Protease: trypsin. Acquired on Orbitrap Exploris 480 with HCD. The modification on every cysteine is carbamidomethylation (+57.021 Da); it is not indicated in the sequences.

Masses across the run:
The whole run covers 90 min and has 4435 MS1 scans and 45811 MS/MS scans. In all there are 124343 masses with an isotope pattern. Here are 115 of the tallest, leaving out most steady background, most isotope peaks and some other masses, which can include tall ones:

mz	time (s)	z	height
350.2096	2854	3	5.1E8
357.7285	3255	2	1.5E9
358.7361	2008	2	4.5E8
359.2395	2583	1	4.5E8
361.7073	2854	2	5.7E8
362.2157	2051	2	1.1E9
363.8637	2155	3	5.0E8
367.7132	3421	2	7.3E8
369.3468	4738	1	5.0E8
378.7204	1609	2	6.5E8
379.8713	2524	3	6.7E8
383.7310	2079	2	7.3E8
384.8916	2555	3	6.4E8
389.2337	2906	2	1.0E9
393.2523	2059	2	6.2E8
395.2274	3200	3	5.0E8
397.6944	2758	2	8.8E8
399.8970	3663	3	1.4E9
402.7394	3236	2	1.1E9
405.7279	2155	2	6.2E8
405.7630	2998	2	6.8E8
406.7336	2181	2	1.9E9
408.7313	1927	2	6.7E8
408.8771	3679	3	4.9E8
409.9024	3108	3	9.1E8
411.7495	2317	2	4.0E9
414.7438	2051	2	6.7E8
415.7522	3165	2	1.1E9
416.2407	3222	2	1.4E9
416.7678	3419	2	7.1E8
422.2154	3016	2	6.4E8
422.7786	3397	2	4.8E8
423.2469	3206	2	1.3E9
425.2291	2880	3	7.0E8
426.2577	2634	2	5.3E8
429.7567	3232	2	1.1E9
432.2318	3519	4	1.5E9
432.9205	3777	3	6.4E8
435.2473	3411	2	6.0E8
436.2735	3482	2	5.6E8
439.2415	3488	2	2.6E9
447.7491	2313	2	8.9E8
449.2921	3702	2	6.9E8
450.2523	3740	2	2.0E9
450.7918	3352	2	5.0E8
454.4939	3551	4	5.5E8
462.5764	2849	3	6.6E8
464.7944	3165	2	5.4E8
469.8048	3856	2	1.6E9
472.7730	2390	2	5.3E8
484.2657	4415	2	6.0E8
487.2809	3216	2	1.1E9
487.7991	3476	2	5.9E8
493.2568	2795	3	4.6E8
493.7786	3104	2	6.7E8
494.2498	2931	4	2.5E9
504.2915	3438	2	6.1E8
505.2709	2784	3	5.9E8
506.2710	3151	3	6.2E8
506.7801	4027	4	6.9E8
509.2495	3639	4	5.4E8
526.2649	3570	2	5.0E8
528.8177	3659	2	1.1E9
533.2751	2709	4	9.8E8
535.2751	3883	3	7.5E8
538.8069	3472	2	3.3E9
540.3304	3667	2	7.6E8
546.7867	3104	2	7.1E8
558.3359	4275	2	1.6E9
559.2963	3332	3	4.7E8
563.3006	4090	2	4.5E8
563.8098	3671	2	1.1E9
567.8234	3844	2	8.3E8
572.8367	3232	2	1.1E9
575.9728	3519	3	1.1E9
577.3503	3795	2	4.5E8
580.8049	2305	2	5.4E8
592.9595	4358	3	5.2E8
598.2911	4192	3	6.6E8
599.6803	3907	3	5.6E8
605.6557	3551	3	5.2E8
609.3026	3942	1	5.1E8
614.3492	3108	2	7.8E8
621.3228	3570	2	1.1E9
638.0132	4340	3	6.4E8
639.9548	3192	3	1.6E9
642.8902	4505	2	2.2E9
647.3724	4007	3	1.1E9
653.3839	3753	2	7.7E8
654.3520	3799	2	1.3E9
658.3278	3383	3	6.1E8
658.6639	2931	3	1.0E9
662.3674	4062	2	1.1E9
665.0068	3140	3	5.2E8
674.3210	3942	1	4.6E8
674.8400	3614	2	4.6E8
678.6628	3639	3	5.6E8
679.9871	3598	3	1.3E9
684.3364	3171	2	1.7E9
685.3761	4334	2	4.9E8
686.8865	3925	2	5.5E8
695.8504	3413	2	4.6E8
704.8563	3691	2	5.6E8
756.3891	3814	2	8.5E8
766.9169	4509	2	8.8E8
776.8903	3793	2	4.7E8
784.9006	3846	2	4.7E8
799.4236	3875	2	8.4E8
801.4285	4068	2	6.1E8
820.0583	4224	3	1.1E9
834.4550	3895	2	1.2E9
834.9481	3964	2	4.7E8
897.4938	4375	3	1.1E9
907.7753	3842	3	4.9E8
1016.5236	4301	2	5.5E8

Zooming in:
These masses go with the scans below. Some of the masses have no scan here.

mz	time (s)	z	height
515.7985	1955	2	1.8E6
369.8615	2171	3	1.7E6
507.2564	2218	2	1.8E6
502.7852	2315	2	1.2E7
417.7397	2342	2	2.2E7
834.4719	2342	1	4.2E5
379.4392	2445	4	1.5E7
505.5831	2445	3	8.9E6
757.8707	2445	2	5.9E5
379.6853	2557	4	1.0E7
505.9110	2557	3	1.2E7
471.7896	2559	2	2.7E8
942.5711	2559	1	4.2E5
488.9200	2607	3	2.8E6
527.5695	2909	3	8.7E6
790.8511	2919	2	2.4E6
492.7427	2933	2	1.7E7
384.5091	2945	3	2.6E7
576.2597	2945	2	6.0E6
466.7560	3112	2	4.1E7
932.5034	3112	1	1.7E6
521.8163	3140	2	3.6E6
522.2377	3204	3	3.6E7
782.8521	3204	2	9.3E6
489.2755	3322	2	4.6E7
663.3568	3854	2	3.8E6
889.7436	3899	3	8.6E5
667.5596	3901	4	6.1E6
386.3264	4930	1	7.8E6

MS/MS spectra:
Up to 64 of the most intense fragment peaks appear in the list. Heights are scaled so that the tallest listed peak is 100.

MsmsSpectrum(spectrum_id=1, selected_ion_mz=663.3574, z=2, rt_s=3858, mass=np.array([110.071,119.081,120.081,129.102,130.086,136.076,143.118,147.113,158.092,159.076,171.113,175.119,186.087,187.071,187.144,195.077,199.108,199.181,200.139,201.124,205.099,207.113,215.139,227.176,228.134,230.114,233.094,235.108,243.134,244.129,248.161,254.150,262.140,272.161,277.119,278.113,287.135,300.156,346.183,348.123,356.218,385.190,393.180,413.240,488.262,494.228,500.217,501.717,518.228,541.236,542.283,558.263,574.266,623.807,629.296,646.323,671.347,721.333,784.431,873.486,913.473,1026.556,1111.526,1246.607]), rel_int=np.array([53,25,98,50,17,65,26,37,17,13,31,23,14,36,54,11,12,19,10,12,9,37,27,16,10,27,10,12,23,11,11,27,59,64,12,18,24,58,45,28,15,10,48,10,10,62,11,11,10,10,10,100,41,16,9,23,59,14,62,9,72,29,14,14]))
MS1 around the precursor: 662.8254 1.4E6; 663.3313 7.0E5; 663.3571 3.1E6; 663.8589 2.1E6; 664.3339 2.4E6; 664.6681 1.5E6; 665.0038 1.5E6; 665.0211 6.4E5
Best hit: GELLEILPDGNR
Confidence: 0.99
Could also be: n/a
Fragment assignments: 158.092 y1-NH3+; 159.076 a2+; 175.119 y1+; 187.071 b2+; 272.161 a3+; 300.156 b3+; 346.183 y3+; 356.218 int. ELL; 413.240 b4+; 541.236 y5-NH3+; 542.283 b5+; 558.263 y5+; 671.347 y6+; 784.431 y7+; 913.473 y8+; 1026.556 y9+

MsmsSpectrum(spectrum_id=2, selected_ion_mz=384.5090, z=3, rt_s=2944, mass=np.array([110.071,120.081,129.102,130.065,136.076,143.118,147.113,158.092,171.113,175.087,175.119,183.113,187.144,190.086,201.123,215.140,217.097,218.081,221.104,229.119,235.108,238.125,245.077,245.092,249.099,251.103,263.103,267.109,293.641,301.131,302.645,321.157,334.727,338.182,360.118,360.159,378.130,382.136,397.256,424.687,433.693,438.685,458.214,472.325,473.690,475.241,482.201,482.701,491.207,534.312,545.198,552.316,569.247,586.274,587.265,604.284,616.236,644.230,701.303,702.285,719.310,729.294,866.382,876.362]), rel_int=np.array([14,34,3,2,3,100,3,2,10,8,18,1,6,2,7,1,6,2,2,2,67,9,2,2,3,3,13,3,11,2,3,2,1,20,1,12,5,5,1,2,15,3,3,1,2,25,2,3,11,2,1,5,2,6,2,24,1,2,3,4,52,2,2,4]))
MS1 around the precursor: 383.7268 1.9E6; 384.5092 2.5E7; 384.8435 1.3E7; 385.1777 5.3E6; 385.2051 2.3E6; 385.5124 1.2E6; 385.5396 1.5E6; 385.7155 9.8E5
Best hit: GLDFDEHYR
Confidence: 0.99
Could also be: n/a
Fragment assignments: 110.071 imm. H; 120.081 imm. F; 136.076 imm. Y; 143.118 a2+; 158.092 y1-NH3+; 171.113 b2+; 175.119 y1+; 201.123 int. LD-CO; 229.119 int. LD; 235.108 int. DF-CO; 238.125 y3++; 245.077 int. DE; 249.099 int. EH-H2O; 263.103 int. DF; 267.109 int. EH; 293.641 y4-H2O++; 301.131 int. HY; 302.645 y4++; 321.157 y2-NH3+; 338.182 y2+; 360.159 y5++; 378.130 int. DFD; 382.136 int. DEH; 424.687 y6-H2O++; 433.693 y6++; 458.214 y3-NH3+; 475.241 y3+; 482.201 y7-H2O++; 491.207 y7++; 545.198 int. DEHY; 586.274 y4-H2O+; 604.284 y4+; 701.303 y5-H2O+; 702.285 y5-NH3+; 719.310 y5+; 866.382 y6+

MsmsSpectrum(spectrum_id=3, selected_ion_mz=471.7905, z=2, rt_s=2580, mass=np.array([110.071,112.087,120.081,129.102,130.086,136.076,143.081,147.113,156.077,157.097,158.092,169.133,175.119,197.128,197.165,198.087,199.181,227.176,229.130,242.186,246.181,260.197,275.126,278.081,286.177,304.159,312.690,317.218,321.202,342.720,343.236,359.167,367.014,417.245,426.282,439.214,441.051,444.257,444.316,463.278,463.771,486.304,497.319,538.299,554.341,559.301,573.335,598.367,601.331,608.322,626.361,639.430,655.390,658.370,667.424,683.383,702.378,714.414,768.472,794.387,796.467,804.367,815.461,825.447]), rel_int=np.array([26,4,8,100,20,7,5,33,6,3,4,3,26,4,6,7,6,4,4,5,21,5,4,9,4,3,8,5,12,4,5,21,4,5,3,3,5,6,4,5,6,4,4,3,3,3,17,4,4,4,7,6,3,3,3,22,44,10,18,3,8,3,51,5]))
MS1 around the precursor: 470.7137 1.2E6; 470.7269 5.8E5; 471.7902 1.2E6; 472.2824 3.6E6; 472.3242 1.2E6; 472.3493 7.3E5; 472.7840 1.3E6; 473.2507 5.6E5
Best hit: RLGVAEGLK
Confidence: 0.98
Could also be: n/a
Fragment assignments: 112.087 imm. R-NH3; 129.102 y1-H2O+; 130.086 y1-NH3+; 147.113 y1+; 242.186 y2-H2O+; 260.197 y2+; 317.218 y3+; 426.282 b4+; 463.278 parent-NH3++; 497.319 b5+; 598.367 a6+; 626.361 b6+; 655.390 a7+; 683.383 b7+; 768.472 a8+; 796.467 b8+

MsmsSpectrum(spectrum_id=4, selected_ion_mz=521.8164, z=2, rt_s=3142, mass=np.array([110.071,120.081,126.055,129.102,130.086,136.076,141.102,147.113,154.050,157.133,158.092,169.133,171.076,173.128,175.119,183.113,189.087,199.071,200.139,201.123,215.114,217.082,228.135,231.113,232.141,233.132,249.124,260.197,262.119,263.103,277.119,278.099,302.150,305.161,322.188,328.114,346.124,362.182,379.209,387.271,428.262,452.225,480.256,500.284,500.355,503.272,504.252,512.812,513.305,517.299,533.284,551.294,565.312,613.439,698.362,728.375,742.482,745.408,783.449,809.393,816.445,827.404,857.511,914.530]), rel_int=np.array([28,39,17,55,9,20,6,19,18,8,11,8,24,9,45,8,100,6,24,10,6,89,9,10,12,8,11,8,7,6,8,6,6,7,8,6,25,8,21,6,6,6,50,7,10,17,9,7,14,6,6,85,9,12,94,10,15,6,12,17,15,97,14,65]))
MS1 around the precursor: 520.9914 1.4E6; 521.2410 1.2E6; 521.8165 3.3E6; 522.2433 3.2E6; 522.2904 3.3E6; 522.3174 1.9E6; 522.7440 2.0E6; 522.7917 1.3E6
Best hit: KGDELLLVR
Confidence: 0.90
Could also be: n/a
Fragment assignments: 158.092 y1-NH3+; 175.119 y1+; 387.271 y3+; 500.355 y4+; 512.812 parent-H2O++; 513.305 parent-NH3++; 613.439 y5+; 742.482 y6+; 857.511 y7+; 914.530 y8+

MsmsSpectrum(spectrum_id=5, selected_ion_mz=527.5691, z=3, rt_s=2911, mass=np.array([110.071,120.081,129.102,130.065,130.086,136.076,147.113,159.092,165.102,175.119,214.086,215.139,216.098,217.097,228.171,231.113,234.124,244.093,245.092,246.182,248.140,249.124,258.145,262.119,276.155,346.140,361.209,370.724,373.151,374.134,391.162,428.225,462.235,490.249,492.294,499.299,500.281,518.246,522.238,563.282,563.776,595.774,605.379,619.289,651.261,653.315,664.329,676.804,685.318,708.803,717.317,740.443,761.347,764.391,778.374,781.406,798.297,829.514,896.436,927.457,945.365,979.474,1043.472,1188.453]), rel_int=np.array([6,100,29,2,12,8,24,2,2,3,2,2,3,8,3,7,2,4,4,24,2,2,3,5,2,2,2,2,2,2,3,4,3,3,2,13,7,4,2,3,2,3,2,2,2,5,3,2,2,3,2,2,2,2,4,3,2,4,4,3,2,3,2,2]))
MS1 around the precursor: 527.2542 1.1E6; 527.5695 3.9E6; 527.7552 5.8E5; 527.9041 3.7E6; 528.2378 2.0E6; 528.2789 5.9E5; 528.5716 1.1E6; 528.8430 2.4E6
Best hit: FNEFM(ox)DKYEDVK
Confidence: 0.99
Could also be: n/a
Fragment assignments: 120.081 imm. F; 129.102 y1-H2O+; 130.086 y1-NH3+; 136.076 imm. Y; 147.113 y1+; 216.098 int. NE-CO; 228.171 y2-H2O+; 234.124 a2+; 244.093 int. NE; 245.092 b2-NH3+; 246.182 y2+; 262.119 b2+; 361.209 y3+; 373.151 b3-H2O+; 374.134 b3-NH3+; 391.162 b3+; 490.249 y4+; 522.238 y8++; 563.776 y9-CH4SO++; 595.774 y9++; 653.315 y5+; 685.318 y11-CH4SO++; 717.317 y11++; 781.406 y6+; 896.436 y7+; 979.474 y8-CH4SO+; 1043.472 y8+

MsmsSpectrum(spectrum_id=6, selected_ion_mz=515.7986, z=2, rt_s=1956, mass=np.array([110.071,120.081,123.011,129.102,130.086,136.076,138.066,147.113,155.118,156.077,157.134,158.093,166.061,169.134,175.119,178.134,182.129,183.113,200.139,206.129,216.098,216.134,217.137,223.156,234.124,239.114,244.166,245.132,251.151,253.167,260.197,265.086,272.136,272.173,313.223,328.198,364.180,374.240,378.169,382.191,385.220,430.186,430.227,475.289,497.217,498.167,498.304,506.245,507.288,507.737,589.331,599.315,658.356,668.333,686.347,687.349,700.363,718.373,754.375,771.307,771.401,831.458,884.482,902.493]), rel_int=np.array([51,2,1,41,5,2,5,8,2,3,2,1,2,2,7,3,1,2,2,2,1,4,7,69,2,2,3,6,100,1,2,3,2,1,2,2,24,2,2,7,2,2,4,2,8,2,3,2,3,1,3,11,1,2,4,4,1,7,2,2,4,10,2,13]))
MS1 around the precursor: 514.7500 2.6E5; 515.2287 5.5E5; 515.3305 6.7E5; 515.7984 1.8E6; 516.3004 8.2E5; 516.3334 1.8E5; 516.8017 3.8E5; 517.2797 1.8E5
Best hit: KAIENTNIK
Confidence: 0.90
Could also be: n/a
Fragment assignments: 129.102 y1-H2O+; 130.086 y1-NH3+; 147.113 y1+; 182.129 b2-H2O+; 183.113 b2-NH3+; 200.139 b2+; 260.197 y2+; 313.223 b3+; 374.240 y3+; 475.289 y4+; 507.288 parent-NH3++; 589.331 y5+; 700.363 y6-H2O+; 718.373 y6+; 754.375 b7-NH3+; 771.401 b7+; 831.458 y7+; 884.482 b8+; 902.493 y8+

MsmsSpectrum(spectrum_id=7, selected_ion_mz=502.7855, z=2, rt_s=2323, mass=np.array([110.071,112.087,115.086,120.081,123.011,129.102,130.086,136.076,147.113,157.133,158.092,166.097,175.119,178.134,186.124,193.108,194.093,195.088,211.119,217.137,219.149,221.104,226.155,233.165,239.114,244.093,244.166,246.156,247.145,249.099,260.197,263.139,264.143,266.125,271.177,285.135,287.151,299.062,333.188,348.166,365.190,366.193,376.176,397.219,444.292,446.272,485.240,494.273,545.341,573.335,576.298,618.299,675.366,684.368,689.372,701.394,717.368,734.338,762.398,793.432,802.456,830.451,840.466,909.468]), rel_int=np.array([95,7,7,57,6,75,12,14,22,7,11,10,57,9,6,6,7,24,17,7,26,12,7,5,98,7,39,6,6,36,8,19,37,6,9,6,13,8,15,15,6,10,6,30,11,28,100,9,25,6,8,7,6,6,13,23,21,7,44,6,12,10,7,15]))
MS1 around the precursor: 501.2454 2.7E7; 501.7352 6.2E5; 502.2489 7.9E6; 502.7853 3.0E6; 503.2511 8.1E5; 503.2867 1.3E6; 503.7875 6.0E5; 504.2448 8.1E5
Best hit: FRQEGVIR
Confidence: 0.99
Could also be: n/a
Fragment assignments: 112.087 imm. R-NH3; 120.081 imm. F; 158.092 y1-NH3+; 175.119 y1+; 271.177 y2-NH3+; 287.151 b2-NH3+; 444.292 y4+; 494.273 parent-NH3++; 573.335 y5+; 618.299 b5+; 684.368 y6-NH3+; 689.372 a6+; 701.394 y6+; 717.368 b6+; 802.456 a7+; 830.451 b7+; 840.466 y7-NH3+

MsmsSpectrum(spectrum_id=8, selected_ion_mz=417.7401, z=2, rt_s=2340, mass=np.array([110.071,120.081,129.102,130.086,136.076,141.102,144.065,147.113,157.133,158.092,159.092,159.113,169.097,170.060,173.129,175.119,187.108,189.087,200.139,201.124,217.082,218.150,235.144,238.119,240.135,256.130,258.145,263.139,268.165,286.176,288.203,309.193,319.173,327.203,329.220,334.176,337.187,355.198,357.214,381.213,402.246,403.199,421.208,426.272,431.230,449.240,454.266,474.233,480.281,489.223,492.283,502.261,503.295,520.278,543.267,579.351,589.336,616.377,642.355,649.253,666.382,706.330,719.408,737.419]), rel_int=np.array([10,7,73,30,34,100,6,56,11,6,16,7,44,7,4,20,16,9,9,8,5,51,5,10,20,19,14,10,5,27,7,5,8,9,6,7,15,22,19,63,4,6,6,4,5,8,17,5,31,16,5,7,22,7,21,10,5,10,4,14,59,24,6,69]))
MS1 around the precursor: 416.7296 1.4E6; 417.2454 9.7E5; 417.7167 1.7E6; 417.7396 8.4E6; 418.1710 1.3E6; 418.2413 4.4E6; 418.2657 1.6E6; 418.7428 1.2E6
Best hit: PASVVYAK
Confidence: 0.99
Could also be: n/a
Fragment assignments: 129.102 y1-H2O+; 130.086 y1-NH3+; 136.076 imm. Y; 141.102 a2+; 147.113 y1+; 159.113 int. SV-CO; 169.097 b2+; 187.108 int. SV; 200.139 y2-H2O+; 201.124 y2-NH3+; 218.150 y2+; 235.144 int. VY-CO; 238.119 b3-H2O+; 240.135 int. ASV-H2O; 256.130 b3+; 258.145 int. ASV; 263.139 int. VY; 268.165 int. SVV-H2O; 286.176 int. SVV; 327.203 a4+; 334.176 int. VYA; 337.187 b4-H2O+; 355.198 b4+; 357.214 int. ASVV; 381.213 y3+; 426.272 a5+; 449.240 int. SVVY; 454.266 b5+; 480.281 y4+; 579.351 y5+; 666.382 y6+; 719.408 y7-H2O+; 737.419 y7+

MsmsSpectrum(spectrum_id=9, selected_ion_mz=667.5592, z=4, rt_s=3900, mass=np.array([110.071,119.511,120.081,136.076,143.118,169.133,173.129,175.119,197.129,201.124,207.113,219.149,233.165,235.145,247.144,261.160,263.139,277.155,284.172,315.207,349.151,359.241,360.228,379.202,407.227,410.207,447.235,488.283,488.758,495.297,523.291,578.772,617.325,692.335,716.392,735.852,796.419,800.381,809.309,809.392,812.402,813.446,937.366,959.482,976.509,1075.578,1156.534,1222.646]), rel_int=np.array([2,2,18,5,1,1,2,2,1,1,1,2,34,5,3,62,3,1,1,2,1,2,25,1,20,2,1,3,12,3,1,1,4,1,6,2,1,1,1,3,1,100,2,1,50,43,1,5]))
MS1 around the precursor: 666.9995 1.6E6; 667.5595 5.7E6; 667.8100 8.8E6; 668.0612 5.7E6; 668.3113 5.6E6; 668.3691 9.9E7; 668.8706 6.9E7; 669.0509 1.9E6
Best hit: VTGCEFDAGIFSNLTQDHLDYHK
Confidence: 0.90
Could also be: n/a
Fragment assignments: 110.071 imm. H; 120.081 imm. F; 136.076 imm. Y; 173.129 a2+; 201.124 b2+; 284.172 y2+; 447.235 y3+; 578.772 y9++; 692.335 y11++; 735.852 y12++; 800.381 y13-H2O++; 809.309 b7+; 809.392 y13++; 812.402 y6+; 937.366 b9+; 1156.534 y9+
Probably mixed in: IFVYPVEEAIR [z=2] - 175.119 y1+; 261.160 b2+; 359.241 y3+; 360.228 b3+; 488.283 y4+; 523.291 b4+; 617.325 y5+; 716.392 y6+; 813.446 y7+; 976.509 y8+; 1075.578 y9+; 1222.646 y10+

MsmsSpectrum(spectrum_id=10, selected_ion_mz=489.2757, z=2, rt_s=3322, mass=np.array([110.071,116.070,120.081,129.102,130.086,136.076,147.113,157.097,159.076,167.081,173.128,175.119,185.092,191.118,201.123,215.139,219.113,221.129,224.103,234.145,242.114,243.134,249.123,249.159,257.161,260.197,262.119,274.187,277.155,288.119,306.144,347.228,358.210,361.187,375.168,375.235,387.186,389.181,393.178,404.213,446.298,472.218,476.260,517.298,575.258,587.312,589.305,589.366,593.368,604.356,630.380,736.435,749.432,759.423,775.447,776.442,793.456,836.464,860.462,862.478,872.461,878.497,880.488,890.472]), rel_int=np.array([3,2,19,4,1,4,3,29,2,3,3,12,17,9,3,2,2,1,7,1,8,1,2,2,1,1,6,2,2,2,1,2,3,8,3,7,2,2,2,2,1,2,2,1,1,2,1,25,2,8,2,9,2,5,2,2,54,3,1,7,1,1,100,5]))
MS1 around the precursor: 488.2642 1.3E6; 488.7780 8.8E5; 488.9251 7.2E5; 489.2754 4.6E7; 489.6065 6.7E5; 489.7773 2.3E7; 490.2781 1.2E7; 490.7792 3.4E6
Best hit: PSGFTITVR
Confidence: 0.99
Could also be: n/a
Fragment assignments: 120.081 imm. F; 157.097 a2+; 167.081 b2-H2O+; 173.128 int. TV-CO; 175.119 y1+; 185.092 b2+; 201.123 int. TV; 215.139 int. TI; 221.129 int. FT-CO; 224.103 b3-H2O+; 242.114 b3+; 249.123 int. FT; 257.161 y2-NH3+; 274.187 y2+; 306.144 int. GFT; 358.210 y3-NH3+; 361.187 a4+; 375.235 y3+; 389.181 b4+; 393.178 int. SGFT; 472.218 b5-H2O+; 589.366 y5+; 736.435 y6+; 775.447 y7-H2O+; 793.456 y7+; 862.478 y8-H2O+; 880.488 y8+

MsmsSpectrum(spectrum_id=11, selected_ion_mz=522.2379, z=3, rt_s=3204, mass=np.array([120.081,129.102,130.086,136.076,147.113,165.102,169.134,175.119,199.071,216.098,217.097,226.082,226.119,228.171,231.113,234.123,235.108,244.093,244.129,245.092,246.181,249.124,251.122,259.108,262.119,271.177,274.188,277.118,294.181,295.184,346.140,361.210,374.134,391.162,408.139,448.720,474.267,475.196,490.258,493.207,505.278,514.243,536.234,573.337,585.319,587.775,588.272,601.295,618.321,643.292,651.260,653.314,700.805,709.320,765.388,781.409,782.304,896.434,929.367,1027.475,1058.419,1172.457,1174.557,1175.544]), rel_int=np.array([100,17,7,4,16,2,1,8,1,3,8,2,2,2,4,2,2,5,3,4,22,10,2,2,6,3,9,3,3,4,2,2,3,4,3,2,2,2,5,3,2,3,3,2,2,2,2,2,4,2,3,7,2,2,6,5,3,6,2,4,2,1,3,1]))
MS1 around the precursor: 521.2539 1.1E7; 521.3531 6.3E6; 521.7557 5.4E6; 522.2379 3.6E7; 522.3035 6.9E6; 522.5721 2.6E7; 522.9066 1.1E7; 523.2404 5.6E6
Compared with scan 5, this peptide measures about 15.99 Da lighter. Shared peaks include scan 5's b3+, y1+, y2+, y3+, y4+, y5+, y6+ and y7+. Shifted by that mass, divided by the ion's charge: scan 5's y8+ to 1027.475, y8++ to 514.243, y9++ to 587.775, y11++ to 709.320.
Best hit: FNEFMDKYEDVK
Confidence: 0.99
Could also be: n/a
Fragment assignments: 120.081 imm. F; 129.102 y1-H2O+; 130.086 y1-NH3+; 136.076 imm. Y; 147.113 y1+; 216.098 int. NE-CO; 226.082 int. NE-H2O; 228.171 y2-H2O+; 234.123 a2+; 244.093 int. NE; 244.129 int. DK; 245.092 b2-NH3+; 246.181 y2+; 249.124 int. EF-CO; 259.108 int. EF-H2O; 262.119 b2+; 277.118 int. EF; 361.210 y3+; 374.134 b3-NH3+; 391.162 b3+; 408.139 int. YED; 448.720 y7++; 490.258 y4+; 514.243 y8++; 536.234 int. DKYE; 587.775 y9++; 588.272 y9++ iso1; 643.292 y10-H2O++; 651.260 b5-H2O+; 653.314 y5+; 700.805 b11-H2O++; 709.320 y11++; 781.409 y6+; 896.434 y7+; 1027.475 y8+; 1058.419 b8-NH3+; 1174.557 y9+

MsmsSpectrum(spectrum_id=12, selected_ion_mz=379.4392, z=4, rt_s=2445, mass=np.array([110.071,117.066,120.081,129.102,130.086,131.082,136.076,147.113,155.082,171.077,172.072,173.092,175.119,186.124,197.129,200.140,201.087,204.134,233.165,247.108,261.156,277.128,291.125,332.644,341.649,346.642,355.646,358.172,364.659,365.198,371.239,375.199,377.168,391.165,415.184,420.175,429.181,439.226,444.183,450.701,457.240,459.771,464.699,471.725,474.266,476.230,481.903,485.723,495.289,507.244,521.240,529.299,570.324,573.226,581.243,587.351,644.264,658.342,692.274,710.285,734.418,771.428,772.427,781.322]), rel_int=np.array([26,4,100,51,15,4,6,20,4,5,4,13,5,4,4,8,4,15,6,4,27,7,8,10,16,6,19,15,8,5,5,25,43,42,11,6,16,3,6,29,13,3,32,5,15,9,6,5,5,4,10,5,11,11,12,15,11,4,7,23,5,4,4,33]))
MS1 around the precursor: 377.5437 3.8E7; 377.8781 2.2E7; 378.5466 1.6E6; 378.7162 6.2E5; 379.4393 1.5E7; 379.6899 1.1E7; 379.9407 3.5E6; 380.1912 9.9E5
Best hit: AEDRGDHFLVNGGK
Confidence: 0.99
Could also be: n/a
Fragment assignments: 110.071 imm. H; 120.081 imm. F; 129.102 y1-H2O+; 130.086 y1-NH3+; 131.082 y3++; 147.113 y1+; 172.072 int. NG; 173.092 a2+; 186.124 y2-H2O+; 201.087 b2+; 204.134 y2+; 261.156 y3+; 358.172 y4-NH3+; 375.199 y4+; 391.165 b7++; 444.183 int. DRGD; 457.240 y5-NH3+; 464.699 b8++; 474.266 y5+; 481.903 y13+++; 521.240 b9++; 570.324 y6-NH3+; 587.351 y6+; 644.264 b6+; 734.418 y7+; 781.322 b7+

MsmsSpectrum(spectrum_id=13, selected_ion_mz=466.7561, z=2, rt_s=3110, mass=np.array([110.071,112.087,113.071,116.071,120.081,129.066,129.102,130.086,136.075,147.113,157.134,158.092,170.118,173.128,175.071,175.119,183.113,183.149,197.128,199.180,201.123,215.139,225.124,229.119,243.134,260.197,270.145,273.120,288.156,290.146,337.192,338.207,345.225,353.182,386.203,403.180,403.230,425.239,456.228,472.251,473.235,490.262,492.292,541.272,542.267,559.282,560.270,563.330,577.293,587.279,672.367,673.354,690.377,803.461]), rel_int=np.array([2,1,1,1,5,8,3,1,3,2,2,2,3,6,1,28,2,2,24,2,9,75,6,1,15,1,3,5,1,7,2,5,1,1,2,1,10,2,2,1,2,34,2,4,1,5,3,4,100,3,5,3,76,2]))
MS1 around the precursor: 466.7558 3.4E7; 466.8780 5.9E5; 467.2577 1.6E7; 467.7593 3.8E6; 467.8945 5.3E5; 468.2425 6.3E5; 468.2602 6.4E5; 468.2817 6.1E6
Best hit: EILSSLDR
Confidence: 0.99
Could also be: n/a
Fragment assignments: 112.087 imm. R-NH3; 158.092 y1-NH3+; 173.128 int. LS-CO; 175.071 int. SS; 175.119 y1+; 183.113 int. LS-H2O; 201.123 int. LS; 215.139 a2+; 225.124 b2-H2O+; 229.119 int. LD; 243.134 b2+; 270.145 int. LSS-H2O; 273.120 y2-NH3+; 288.156 int. LSS; 290.146 y2+; 338.207 b3-H2O+; 386.203 y3-NH3+; 403.180 int. SSLD; 403.230 y3+; 425.239 b4-H2O+; 472.251 y4-H2O+; 473.235 y4-NH3+; 490.262 y4+; 559.282 y5-H2O+; 560.270 y5-NH3+; 577.293 y5+; 672.367 y6-H2O+; 673.354 y6-NH3+; 690.377 y6+; 803.461 y7+

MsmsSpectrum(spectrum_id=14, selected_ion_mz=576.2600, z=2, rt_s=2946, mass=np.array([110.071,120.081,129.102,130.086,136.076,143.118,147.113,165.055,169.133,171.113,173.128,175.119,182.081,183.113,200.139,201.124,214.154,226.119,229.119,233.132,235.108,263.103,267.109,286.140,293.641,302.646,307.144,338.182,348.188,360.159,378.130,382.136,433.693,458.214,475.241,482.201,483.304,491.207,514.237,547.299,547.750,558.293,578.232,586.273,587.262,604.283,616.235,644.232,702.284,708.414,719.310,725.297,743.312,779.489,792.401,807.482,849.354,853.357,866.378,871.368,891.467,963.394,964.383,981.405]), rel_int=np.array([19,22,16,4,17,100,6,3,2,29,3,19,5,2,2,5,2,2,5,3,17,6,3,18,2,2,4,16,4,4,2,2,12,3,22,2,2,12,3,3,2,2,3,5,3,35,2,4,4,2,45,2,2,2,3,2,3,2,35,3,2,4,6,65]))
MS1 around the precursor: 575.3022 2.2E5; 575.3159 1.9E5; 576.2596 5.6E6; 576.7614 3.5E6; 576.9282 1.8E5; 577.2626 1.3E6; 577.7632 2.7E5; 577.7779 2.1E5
The same neutral mass as scan 2, in a different charge state and at about the same time. The peaks in common include scan 2's y3+, y4+, y4++, y5+, y5++, y6+, y6++ and y7++.
Best hit: GLDFDEHYR
Confidence: 0.99
Could also be: n/a
Fragment assignments: 110.071 imm. H; 120.081 imm. F; 136.076 imm. Y; 143.118 a2+; 171.113 b2+; 175.119 y1+; 201.124 int. LD-CO; 229.119 int. LD; 235.108 int. DF-CO; 263.103 int. DF; 267.109 int. EH; 286.140 b3+; 293.641 y4-H2O++; 302.646 y4++; 338.182 y2+; 360.159 y5++; 378.130 int. DFD; 382.136 int. DEH; 433.693 y6++; 458.214 y3-NH3+; 475.241 y3+; 482.201 y7-H2O++; 491.207 y7++; 547.750 y8++; 586.273 y4-H2O+; 587.262 y4-NH3+; 604.283 y4+; 702.284 y5-NH3+; 719.310 y5+; 849.354 y6-NH3+; 866.378 y6+; 963.394 y7-H2O+; 964.383 y7-NH3+; 981.405 y7+

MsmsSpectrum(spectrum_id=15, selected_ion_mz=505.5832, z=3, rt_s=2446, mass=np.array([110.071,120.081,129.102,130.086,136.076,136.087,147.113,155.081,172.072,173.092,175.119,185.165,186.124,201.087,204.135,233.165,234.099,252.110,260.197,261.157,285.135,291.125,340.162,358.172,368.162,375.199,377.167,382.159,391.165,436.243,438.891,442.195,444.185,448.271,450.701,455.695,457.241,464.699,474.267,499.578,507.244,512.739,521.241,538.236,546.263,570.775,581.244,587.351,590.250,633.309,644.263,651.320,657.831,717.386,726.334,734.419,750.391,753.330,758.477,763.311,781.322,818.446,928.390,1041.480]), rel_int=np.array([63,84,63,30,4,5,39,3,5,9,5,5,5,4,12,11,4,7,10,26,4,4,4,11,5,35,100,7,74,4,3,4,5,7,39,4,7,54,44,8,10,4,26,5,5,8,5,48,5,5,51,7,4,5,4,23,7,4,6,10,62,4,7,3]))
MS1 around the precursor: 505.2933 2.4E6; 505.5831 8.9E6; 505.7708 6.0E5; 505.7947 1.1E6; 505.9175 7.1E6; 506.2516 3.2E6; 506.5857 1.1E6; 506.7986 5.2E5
The same neutral mass as scan 12, at another charge and at about the same time. Recurring here: scan 12's b9++, y1+, y2+, y3+, y4+, y5+, y6+ and y7+.
Best hit: AEDRGDHFLVNGGK
Confidence: 0.99
Could also be: n/a
Fragment assignments: 110.071 imm. H; 120.081 imm. F; 129.102 y1-H2O+; 130.086 y1-NH3+; 147.113 y1+; 172.072 int. NG; 173.092 a2+; 186.124 y2-H2O+; 201.087 b2+; 204.135 y2+; 261.157 y3+; 285.135 int. HF; 358.172 y4-NH3+; 375.199 y4+; 382.159 b7-H2O++; 391.165 b7++; 436.243 y8++; 438.891 y12+++; 444.185 int. DRGD; 455.695 b8-H2O++; 457.241 y5-NH3+; 464.699 b8++; 474.267 y5+; 499.578 parent-H2O+++; 521.241 b9++; 570.775 b10++; 587.351 y6+; 644.263 b6+; 657.831 y12++; 734.419 y7+; 753.330 a7+; 763.311 b7-H2O+; 781.322 b7+; 928.390 b8+; 1041.480 b9+

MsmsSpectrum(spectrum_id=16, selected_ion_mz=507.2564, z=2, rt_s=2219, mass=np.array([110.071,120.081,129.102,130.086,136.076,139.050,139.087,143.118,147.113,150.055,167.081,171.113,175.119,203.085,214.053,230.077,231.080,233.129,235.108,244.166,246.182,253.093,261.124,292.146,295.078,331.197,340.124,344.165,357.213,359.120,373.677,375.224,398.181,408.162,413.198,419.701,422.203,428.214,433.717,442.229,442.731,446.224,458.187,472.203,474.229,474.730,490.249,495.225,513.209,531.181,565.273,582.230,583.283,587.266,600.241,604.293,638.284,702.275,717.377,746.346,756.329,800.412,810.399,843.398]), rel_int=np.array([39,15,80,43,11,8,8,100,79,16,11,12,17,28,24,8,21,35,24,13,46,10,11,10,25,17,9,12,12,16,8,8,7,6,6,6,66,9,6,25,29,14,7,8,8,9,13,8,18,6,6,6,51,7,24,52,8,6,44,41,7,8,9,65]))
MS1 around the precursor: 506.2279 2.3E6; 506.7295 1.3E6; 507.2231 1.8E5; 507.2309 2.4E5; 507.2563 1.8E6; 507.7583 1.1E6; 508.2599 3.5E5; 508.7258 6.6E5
Best hit: GIPYHDSPK
Confidence: 0.99
Could also be: n/a
Fragment assignments: 110.071 imm. H; 129.102 y1-H2O+; 130.086 y1-NH3+; 136.076 imm. Y; 143.118 a2+; 147.113 y1+; 171.113 b2+; 233.129 int. PY-CO; 244.166 y2+; 253.093 int. HD; 261.124 int. PY; 292.146 y5++; 331.197 y3+; 340.124 int. HDS; 373.677 y6++; 398.181 int. PYH; 413.198 y7-H2O++; 422.203 y7++; 428.214 y4-H2O+; 446.224 y4+; 513.209 int. PYHD; 565.273 y5-H2O+; 583.283 y5+; 600.241 int. PYHDS; 746.346 y6+; 843.398 y7+

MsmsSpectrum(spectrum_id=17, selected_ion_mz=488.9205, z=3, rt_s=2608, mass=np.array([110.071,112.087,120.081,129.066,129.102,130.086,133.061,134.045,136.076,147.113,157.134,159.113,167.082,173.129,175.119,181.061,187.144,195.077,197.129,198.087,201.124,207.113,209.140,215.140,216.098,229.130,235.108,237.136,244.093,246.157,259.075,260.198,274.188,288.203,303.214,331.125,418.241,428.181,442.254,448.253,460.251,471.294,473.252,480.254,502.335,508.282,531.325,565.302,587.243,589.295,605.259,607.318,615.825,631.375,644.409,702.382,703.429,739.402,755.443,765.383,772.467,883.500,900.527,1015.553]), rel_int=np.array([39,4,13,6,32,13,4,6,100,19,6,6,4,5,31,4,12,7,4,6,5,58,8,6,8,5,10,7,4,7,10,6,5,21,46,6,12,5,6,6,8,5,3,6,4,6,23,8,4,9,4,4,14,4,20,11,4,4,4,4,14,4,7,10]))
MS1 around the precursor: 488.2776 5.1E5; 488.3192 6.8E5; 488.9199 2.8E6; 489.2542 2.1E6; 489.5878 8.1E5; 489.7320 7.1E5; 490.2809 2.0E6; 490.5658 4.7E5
Best hit: AYTNDQQILDKR
Confidence: 0.99
Could also be: n/a
Fragment assignments: 112.087 imm. R-NH3; 136.076 imm. Y; 175.119 y1+; 198.087 int. TN-H2O; 207.113 a2+; 216.098 int. TN; 235.108 b2+; 244.093 int. DQ; 303.214 y2+; 331.125 int. TND; 418.241 y3+; 442.254 y7-NH3++; 508.282 y8++; 531.325 y4+; 565.302 y9++; 607.318 y10-NH3++; 615.825 y10++; 644.409 y5+; 755.443 y6-NH3+; 772.467 y6+; 883.500 y7-NH3+; 900.527 y7+; 1015.553 y8+

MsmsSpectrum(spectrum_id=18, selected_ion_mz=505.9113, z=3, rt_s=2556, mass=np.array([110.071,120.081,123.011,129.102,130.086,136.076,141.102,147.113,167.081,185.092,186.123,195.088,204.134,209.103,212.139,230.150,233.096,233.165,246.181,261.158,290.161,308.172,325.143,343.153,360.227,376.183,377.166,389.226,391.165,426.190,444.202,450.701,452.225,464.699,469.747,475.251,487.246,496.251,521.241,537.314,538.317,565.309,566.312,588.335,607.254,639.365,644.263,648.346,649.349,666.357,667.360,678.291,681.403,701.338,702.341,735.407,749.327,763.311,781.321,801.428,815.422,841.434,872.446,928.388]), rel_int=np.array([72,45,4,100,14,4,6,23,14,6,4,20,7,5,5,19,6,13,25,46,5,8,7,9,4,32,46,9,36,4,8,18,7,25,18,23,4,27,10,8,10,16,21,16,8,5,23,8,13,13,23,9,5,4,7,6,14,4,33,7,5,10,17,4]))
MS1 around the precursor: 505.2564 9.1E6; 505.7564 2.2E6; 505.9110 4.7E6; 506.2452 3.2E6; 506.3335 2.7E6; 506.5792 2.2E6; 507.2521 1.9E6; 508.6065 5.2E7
Against scan 15, the neutral mass is about 0.98 Da heavier. The peaks in common include scan 15's b7+, b7++, b8+, b8++, b9++, y1+, y2+ and y3+. Shifted by that mass: that scan's y4+ to 376.183, y5+ to 475.251, y6+ to 588.335, y7+ to 735.407.
Best hit: AEDRGDHFLVN(deam)GGK
Confidence: 0.99
Could also be: n/a
Fragment assignments: 110.071 imm. H; 120.081 imm. F; 129.102 y1-H2O+; 130.086 y1-NH3+; 147.113 y1+; 186.123 y2-H2O+; 204.134 y2+; 261.158 y3+; 360.227 int. FLV; 376.183 y4+; 391.165 b7++; 464.699 b8++; 475.251 y5+; 521.241 b9++; 588.335 y6+; 644.263 b6+; 735.407 y7+; 763.311 b7-H2O+; 781.321 b7+; 928.388 b8+

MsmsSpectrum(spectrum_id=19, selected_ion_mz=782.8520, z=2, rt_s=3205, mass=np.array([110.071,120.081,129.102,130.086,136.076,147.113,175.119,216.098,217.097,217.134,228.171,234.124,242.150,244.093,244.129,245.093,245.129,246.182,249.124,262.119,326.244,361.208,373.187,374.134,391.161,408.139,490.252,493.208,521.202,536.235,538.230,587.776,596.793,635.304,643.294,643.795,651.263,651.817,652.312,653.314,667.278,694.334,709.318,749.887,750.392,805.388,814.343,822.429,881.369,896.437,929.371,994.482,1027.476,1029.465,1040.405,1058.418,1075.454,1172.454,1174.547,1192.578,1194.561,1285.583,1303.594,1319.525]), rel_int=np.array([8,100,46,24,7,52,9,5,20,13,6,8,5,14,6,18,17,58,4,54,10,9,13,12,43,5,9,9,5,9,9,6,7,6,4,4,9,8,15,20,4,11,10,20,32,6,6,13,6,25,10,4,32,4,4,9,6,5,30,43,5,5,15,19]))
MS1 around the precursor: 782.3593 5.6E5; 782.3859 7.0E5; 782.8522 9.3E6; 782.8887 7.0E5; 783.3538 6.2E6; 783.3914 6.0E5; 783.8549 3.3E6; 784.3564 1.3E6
Same neutral mass as scan 11, at another charge and at about the same time. The peaks in common include scan 11's y3+, y4+, y5+, y7+, y8+, y9+, y9++ and y11++.
Best hit: FNEFMDKYEDVK
Confidence: 0.99
Could also be: n/a
Fragment assignments: 120.081 imm. F; 129.102 y1-H2O+; 130.086 y1-NH3+; 136.076 imm. Y; 147.113 y1+; 216.098 int. NE-CO; 228.171 y2-H2O+; 234.124 a2+; 244.093 int. NE; 244.129 int. DK; 245.093 b2-NH3+; 246.182 y2+; 262.119 b2+; 361.208 y3+; 374.134 b3-NH3+; 391.161 b3+; 408.139 int. YED; 490.252 y4+; 521.202 b4-NH3+; 536.235 int. DKYE; 538.230 b4+; 587.776 y9++; 635.304 y5-H2O+; 643.294 y10-H2O++; 643.795 y10-H2O++ iso1; 651.263 b5-H2O+; 653.314 y5+; 709.318 y11++; 896.437 y7+; 1027.476 y8+; 1075.454 b8+; 1174.547 y9+; 1285.583 y10-H2O+; 1303.594 y10+; 1319.525 b10+

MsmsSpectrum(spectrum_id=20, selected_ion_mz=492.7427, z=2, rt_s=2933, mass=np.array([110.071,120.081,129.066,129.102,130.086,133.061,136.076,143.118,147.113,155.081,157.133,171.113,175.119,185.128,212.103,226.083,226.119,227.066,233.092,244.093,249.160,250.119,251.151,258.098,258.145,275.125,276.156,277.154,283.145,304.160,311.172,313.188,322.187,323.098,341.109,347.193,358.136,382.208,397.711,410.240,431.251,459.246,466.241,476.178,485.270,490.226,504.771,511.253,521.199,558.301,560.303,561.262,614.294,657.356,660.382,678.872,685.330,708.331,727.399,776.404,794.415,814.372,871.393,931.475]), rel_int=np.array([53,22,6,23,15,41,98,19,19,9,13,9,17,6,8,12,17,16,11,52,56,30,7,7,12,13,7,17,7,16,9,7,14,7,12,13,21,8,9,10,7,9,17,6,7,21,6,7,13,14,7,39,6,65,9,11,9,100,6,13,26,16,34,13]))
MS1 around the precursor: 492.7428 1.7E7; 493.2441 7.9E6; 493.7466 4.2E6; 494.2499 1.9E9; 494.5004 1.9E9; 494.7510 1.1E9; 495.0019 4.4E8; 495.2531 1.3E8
Best hit: IYFAGEER
Confidence: 0.99
Could also be: n/a
Fragment assignments: 120.081 imm. F; 136.076 imm. Y; 175.119 y1+; 249.160 a2+; 277.154 b2+; 304.160 y2+; 490.226 y4+; 561.262 y5+; 708.331 y6+; 871.393 y7+

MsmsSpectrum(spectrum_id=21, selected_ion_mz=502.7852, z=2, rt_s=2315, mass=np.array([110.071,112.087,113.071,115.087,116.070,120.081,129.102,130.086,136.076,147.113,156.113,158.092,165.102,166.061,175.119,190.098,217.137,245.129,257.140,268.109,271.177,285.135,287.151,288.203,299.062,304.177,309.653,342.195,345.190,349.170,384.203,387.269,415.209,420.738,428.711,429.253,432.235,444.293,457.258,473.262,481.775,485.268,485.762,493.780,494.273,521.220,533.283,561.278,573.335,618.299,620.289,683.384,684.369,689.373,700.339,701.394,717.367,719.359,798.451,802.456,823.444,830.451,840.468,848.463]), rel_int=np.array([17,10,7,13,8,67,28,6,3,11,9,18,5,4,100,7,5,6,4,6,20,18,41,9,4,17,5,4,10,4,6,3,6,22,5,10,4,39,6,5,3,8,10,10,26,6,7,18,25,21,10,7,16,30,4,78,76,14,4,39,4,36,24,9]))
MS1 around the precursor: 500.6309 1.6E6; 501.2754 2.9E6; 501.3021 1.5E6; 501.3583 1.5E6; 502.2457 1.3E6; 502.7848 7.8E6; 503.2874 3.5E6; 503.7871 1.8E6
Same precursor as scan 7 and at about the same time. Shared peaks include that scan's b5+, b6+, b7+, y1+, y4+, y5+ and y6+.
Best hit: FRQEGVIR
Confidence: 0.99
Could also be: n/a
Fragment assignments: 112.087 imm. R-NH3; 120.081 imm. F; 158.092 y1-NH3+; 175.119 y1+; 271.177 y2-NH3+; 287.151 b2-NH3+; 288.203 y2+; 304.177 b2+; 309.653 b5++; 342.195 y6-H2O++; 387.269 y3+; 415.209 b3-NH3+; 420.738 y7-NH3++; 429.253 y7++; 432.235 b3+; 444.293 y4+; 493.780 parent-H2O++; 494.273 parent-NH3++; 533.283 a4+; 561.278 b4+; 573.335 y5+; 618.299 b5+; 683.384 y6-H2O+; 684.369 y6-NH3+; 689.373 a6+; 700.339 b6-NH3+; 701.394 y6+; 717.367 b6+; 802.456 a7+; 830.451 b7+; 840.468 y7-NH3+
Probably mixed in: FHVVGDSDK [z=2] - 147.113 y1+; 285.135 b2+; 349.170 y3+; 384.203 b3+; 521.220 y5+; 620.289 y6+; 719.359 y7+

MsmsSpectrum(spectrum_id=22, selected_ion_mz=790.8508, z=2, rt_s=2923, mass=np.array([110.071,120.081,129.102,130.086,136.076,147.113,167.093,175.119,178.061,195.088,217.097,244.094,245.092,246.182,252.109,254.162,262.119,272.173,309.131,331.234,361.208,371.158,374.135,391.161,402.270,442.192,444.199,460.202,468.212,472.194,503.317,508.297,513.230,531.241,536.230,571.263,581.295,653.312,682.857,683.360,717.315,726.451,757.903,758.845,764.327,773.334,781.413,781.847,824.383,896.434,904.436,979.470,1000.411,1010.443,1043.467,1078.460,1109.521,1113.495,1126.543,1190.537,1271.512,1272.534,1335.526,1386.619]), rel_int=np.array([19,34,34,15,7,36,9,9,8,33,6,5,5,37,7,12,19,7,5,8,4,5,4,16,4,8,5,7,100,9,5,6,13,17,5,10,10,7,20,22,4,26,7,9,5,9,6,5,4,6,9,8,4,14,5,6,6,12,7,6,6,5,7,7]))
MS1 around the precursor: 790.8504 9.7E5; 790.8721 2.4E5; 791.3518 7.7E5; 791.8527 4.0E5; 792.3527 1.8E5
The same neutral mass as scan 5, at another charge and at about the same time. Recurring here: that scan's y1+, y2+, y3+, y5+, y6+, y7+, y8+ and y11++.
Best hit: FNEFM(ox)DKYEDVK
Confidence: 0.99
Could also be: n/a
Fragment assignments: 120.081 imm. F; 129.102 y1-H2O+; 130.086 y1-NH3+; 136.076 imm. Y; 147.113 y1+; 245.092 b2-NH3+; 246.182 y2+; 262.119 b2+; 361.208 y3+; 374.135 b3-NH3+; 391.161 b3+; 513.230 y8-H2O++; 653.312 y5+; 717.315 y11++; 781.413 y6+; 781.847 parent-H2O++; 896.434 y7+; 979.470 y8-CH4SO+; 1043.467 y8+; 1126.543 y9-CH4SO+; 1190.537 y9+; 1271.512 b10-CH4SO+; 1335.526 b10+

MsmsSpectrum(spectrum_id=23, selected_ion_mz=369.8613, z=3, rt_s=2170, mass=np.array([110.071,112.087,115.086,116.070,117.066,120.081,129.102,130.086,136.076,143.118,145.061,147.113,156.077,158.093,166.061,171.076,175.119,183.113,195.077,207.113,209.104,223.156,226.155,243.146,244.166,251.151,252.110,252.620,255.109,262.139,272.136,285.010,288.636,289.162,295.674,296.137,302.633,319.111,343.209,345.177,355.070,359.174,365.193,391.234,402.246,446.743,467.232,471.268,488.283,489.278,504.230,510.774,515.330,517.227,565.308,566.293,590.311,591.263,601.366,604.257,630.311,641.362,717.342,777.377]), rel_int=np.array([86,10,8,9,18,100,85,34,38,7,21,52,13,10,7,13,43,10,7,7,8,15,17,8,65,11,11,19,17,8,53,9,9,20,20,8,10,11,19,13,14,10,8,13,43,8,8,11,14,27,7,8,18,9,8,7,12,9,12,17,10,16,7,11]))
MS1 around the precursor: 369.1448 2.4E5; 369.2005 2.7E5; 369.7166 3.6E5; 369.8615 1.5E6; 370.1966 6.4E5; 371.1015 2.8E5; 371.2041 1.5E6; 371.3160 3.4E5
Best hit: SGAHNHLFPK
Confidence: 0.99
Could also be: n/a
Fragment assignments: 110.071 imm. H; 117.066 a2+; 120.081 imm. F; 129.102 y1-H2O+; 130.086 y1-NH3+; 145.061 b2+; 147.113 y1+; 226.155 y2-H2O+; 244.166 y2+; 302.633 b6++; 359.174 b7++; 365.193 int. NHL; 391.234 y3+; 446.743 y7++; 510.774 y9++; 604.257 b6+; 717.342 b7+

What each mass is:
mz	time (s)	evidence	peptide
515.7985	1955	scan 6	KAIENTNIK
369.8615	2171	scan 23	SGAHNHLFPK
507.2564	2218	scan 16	GIPYHDSPK
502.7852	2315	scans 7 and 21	FRQEGVIR
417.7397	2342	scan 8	PASVVYAK
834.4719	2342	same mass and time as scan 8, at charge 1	PASVVYAK
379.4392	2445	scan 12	AEDRGDHFLVNGGK
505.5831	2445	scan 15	AEDRGDHFLVNGGK
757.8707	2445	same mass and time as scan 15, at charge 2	AEDRGDHFLVNGGK
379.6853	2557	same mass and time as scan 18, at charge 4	AEDRGDHFLVN(deam)GGK
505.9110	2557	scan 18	AEDRGDHFLVN(deam)GGK
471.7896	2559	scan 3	RLGVAEGLK
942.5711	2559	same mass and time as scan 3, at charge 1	RLGVAEGLK
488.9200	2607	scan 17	AYTNDQQILDKR
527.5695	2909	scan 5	FNEFM(ox)DKYEDVK
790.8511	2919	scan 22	FNEFM(ox)DKYEDVK
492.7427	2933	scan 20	IYFAGEER
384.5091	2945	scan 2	GLDFDEHYR
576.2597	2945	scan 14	GLDFDEHYR
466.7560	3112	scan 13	EILSSLDR
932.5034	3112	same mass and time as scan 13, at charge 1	EILSSLDR
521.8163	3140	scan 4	KGDELLLVR
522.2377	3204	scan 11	FNEFMDKYEDVK
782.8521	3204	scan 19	FNEFMDKYEDVK
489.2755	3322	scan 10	PSGFTITVR
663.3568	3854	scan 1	GELLEILPDGNR
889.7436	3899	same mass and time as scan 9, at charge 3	VTGCEFDAGIFSNLTQDHLDYHK
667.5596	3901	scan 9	VTGCEFDAGIFSNLTQDHLDYHK
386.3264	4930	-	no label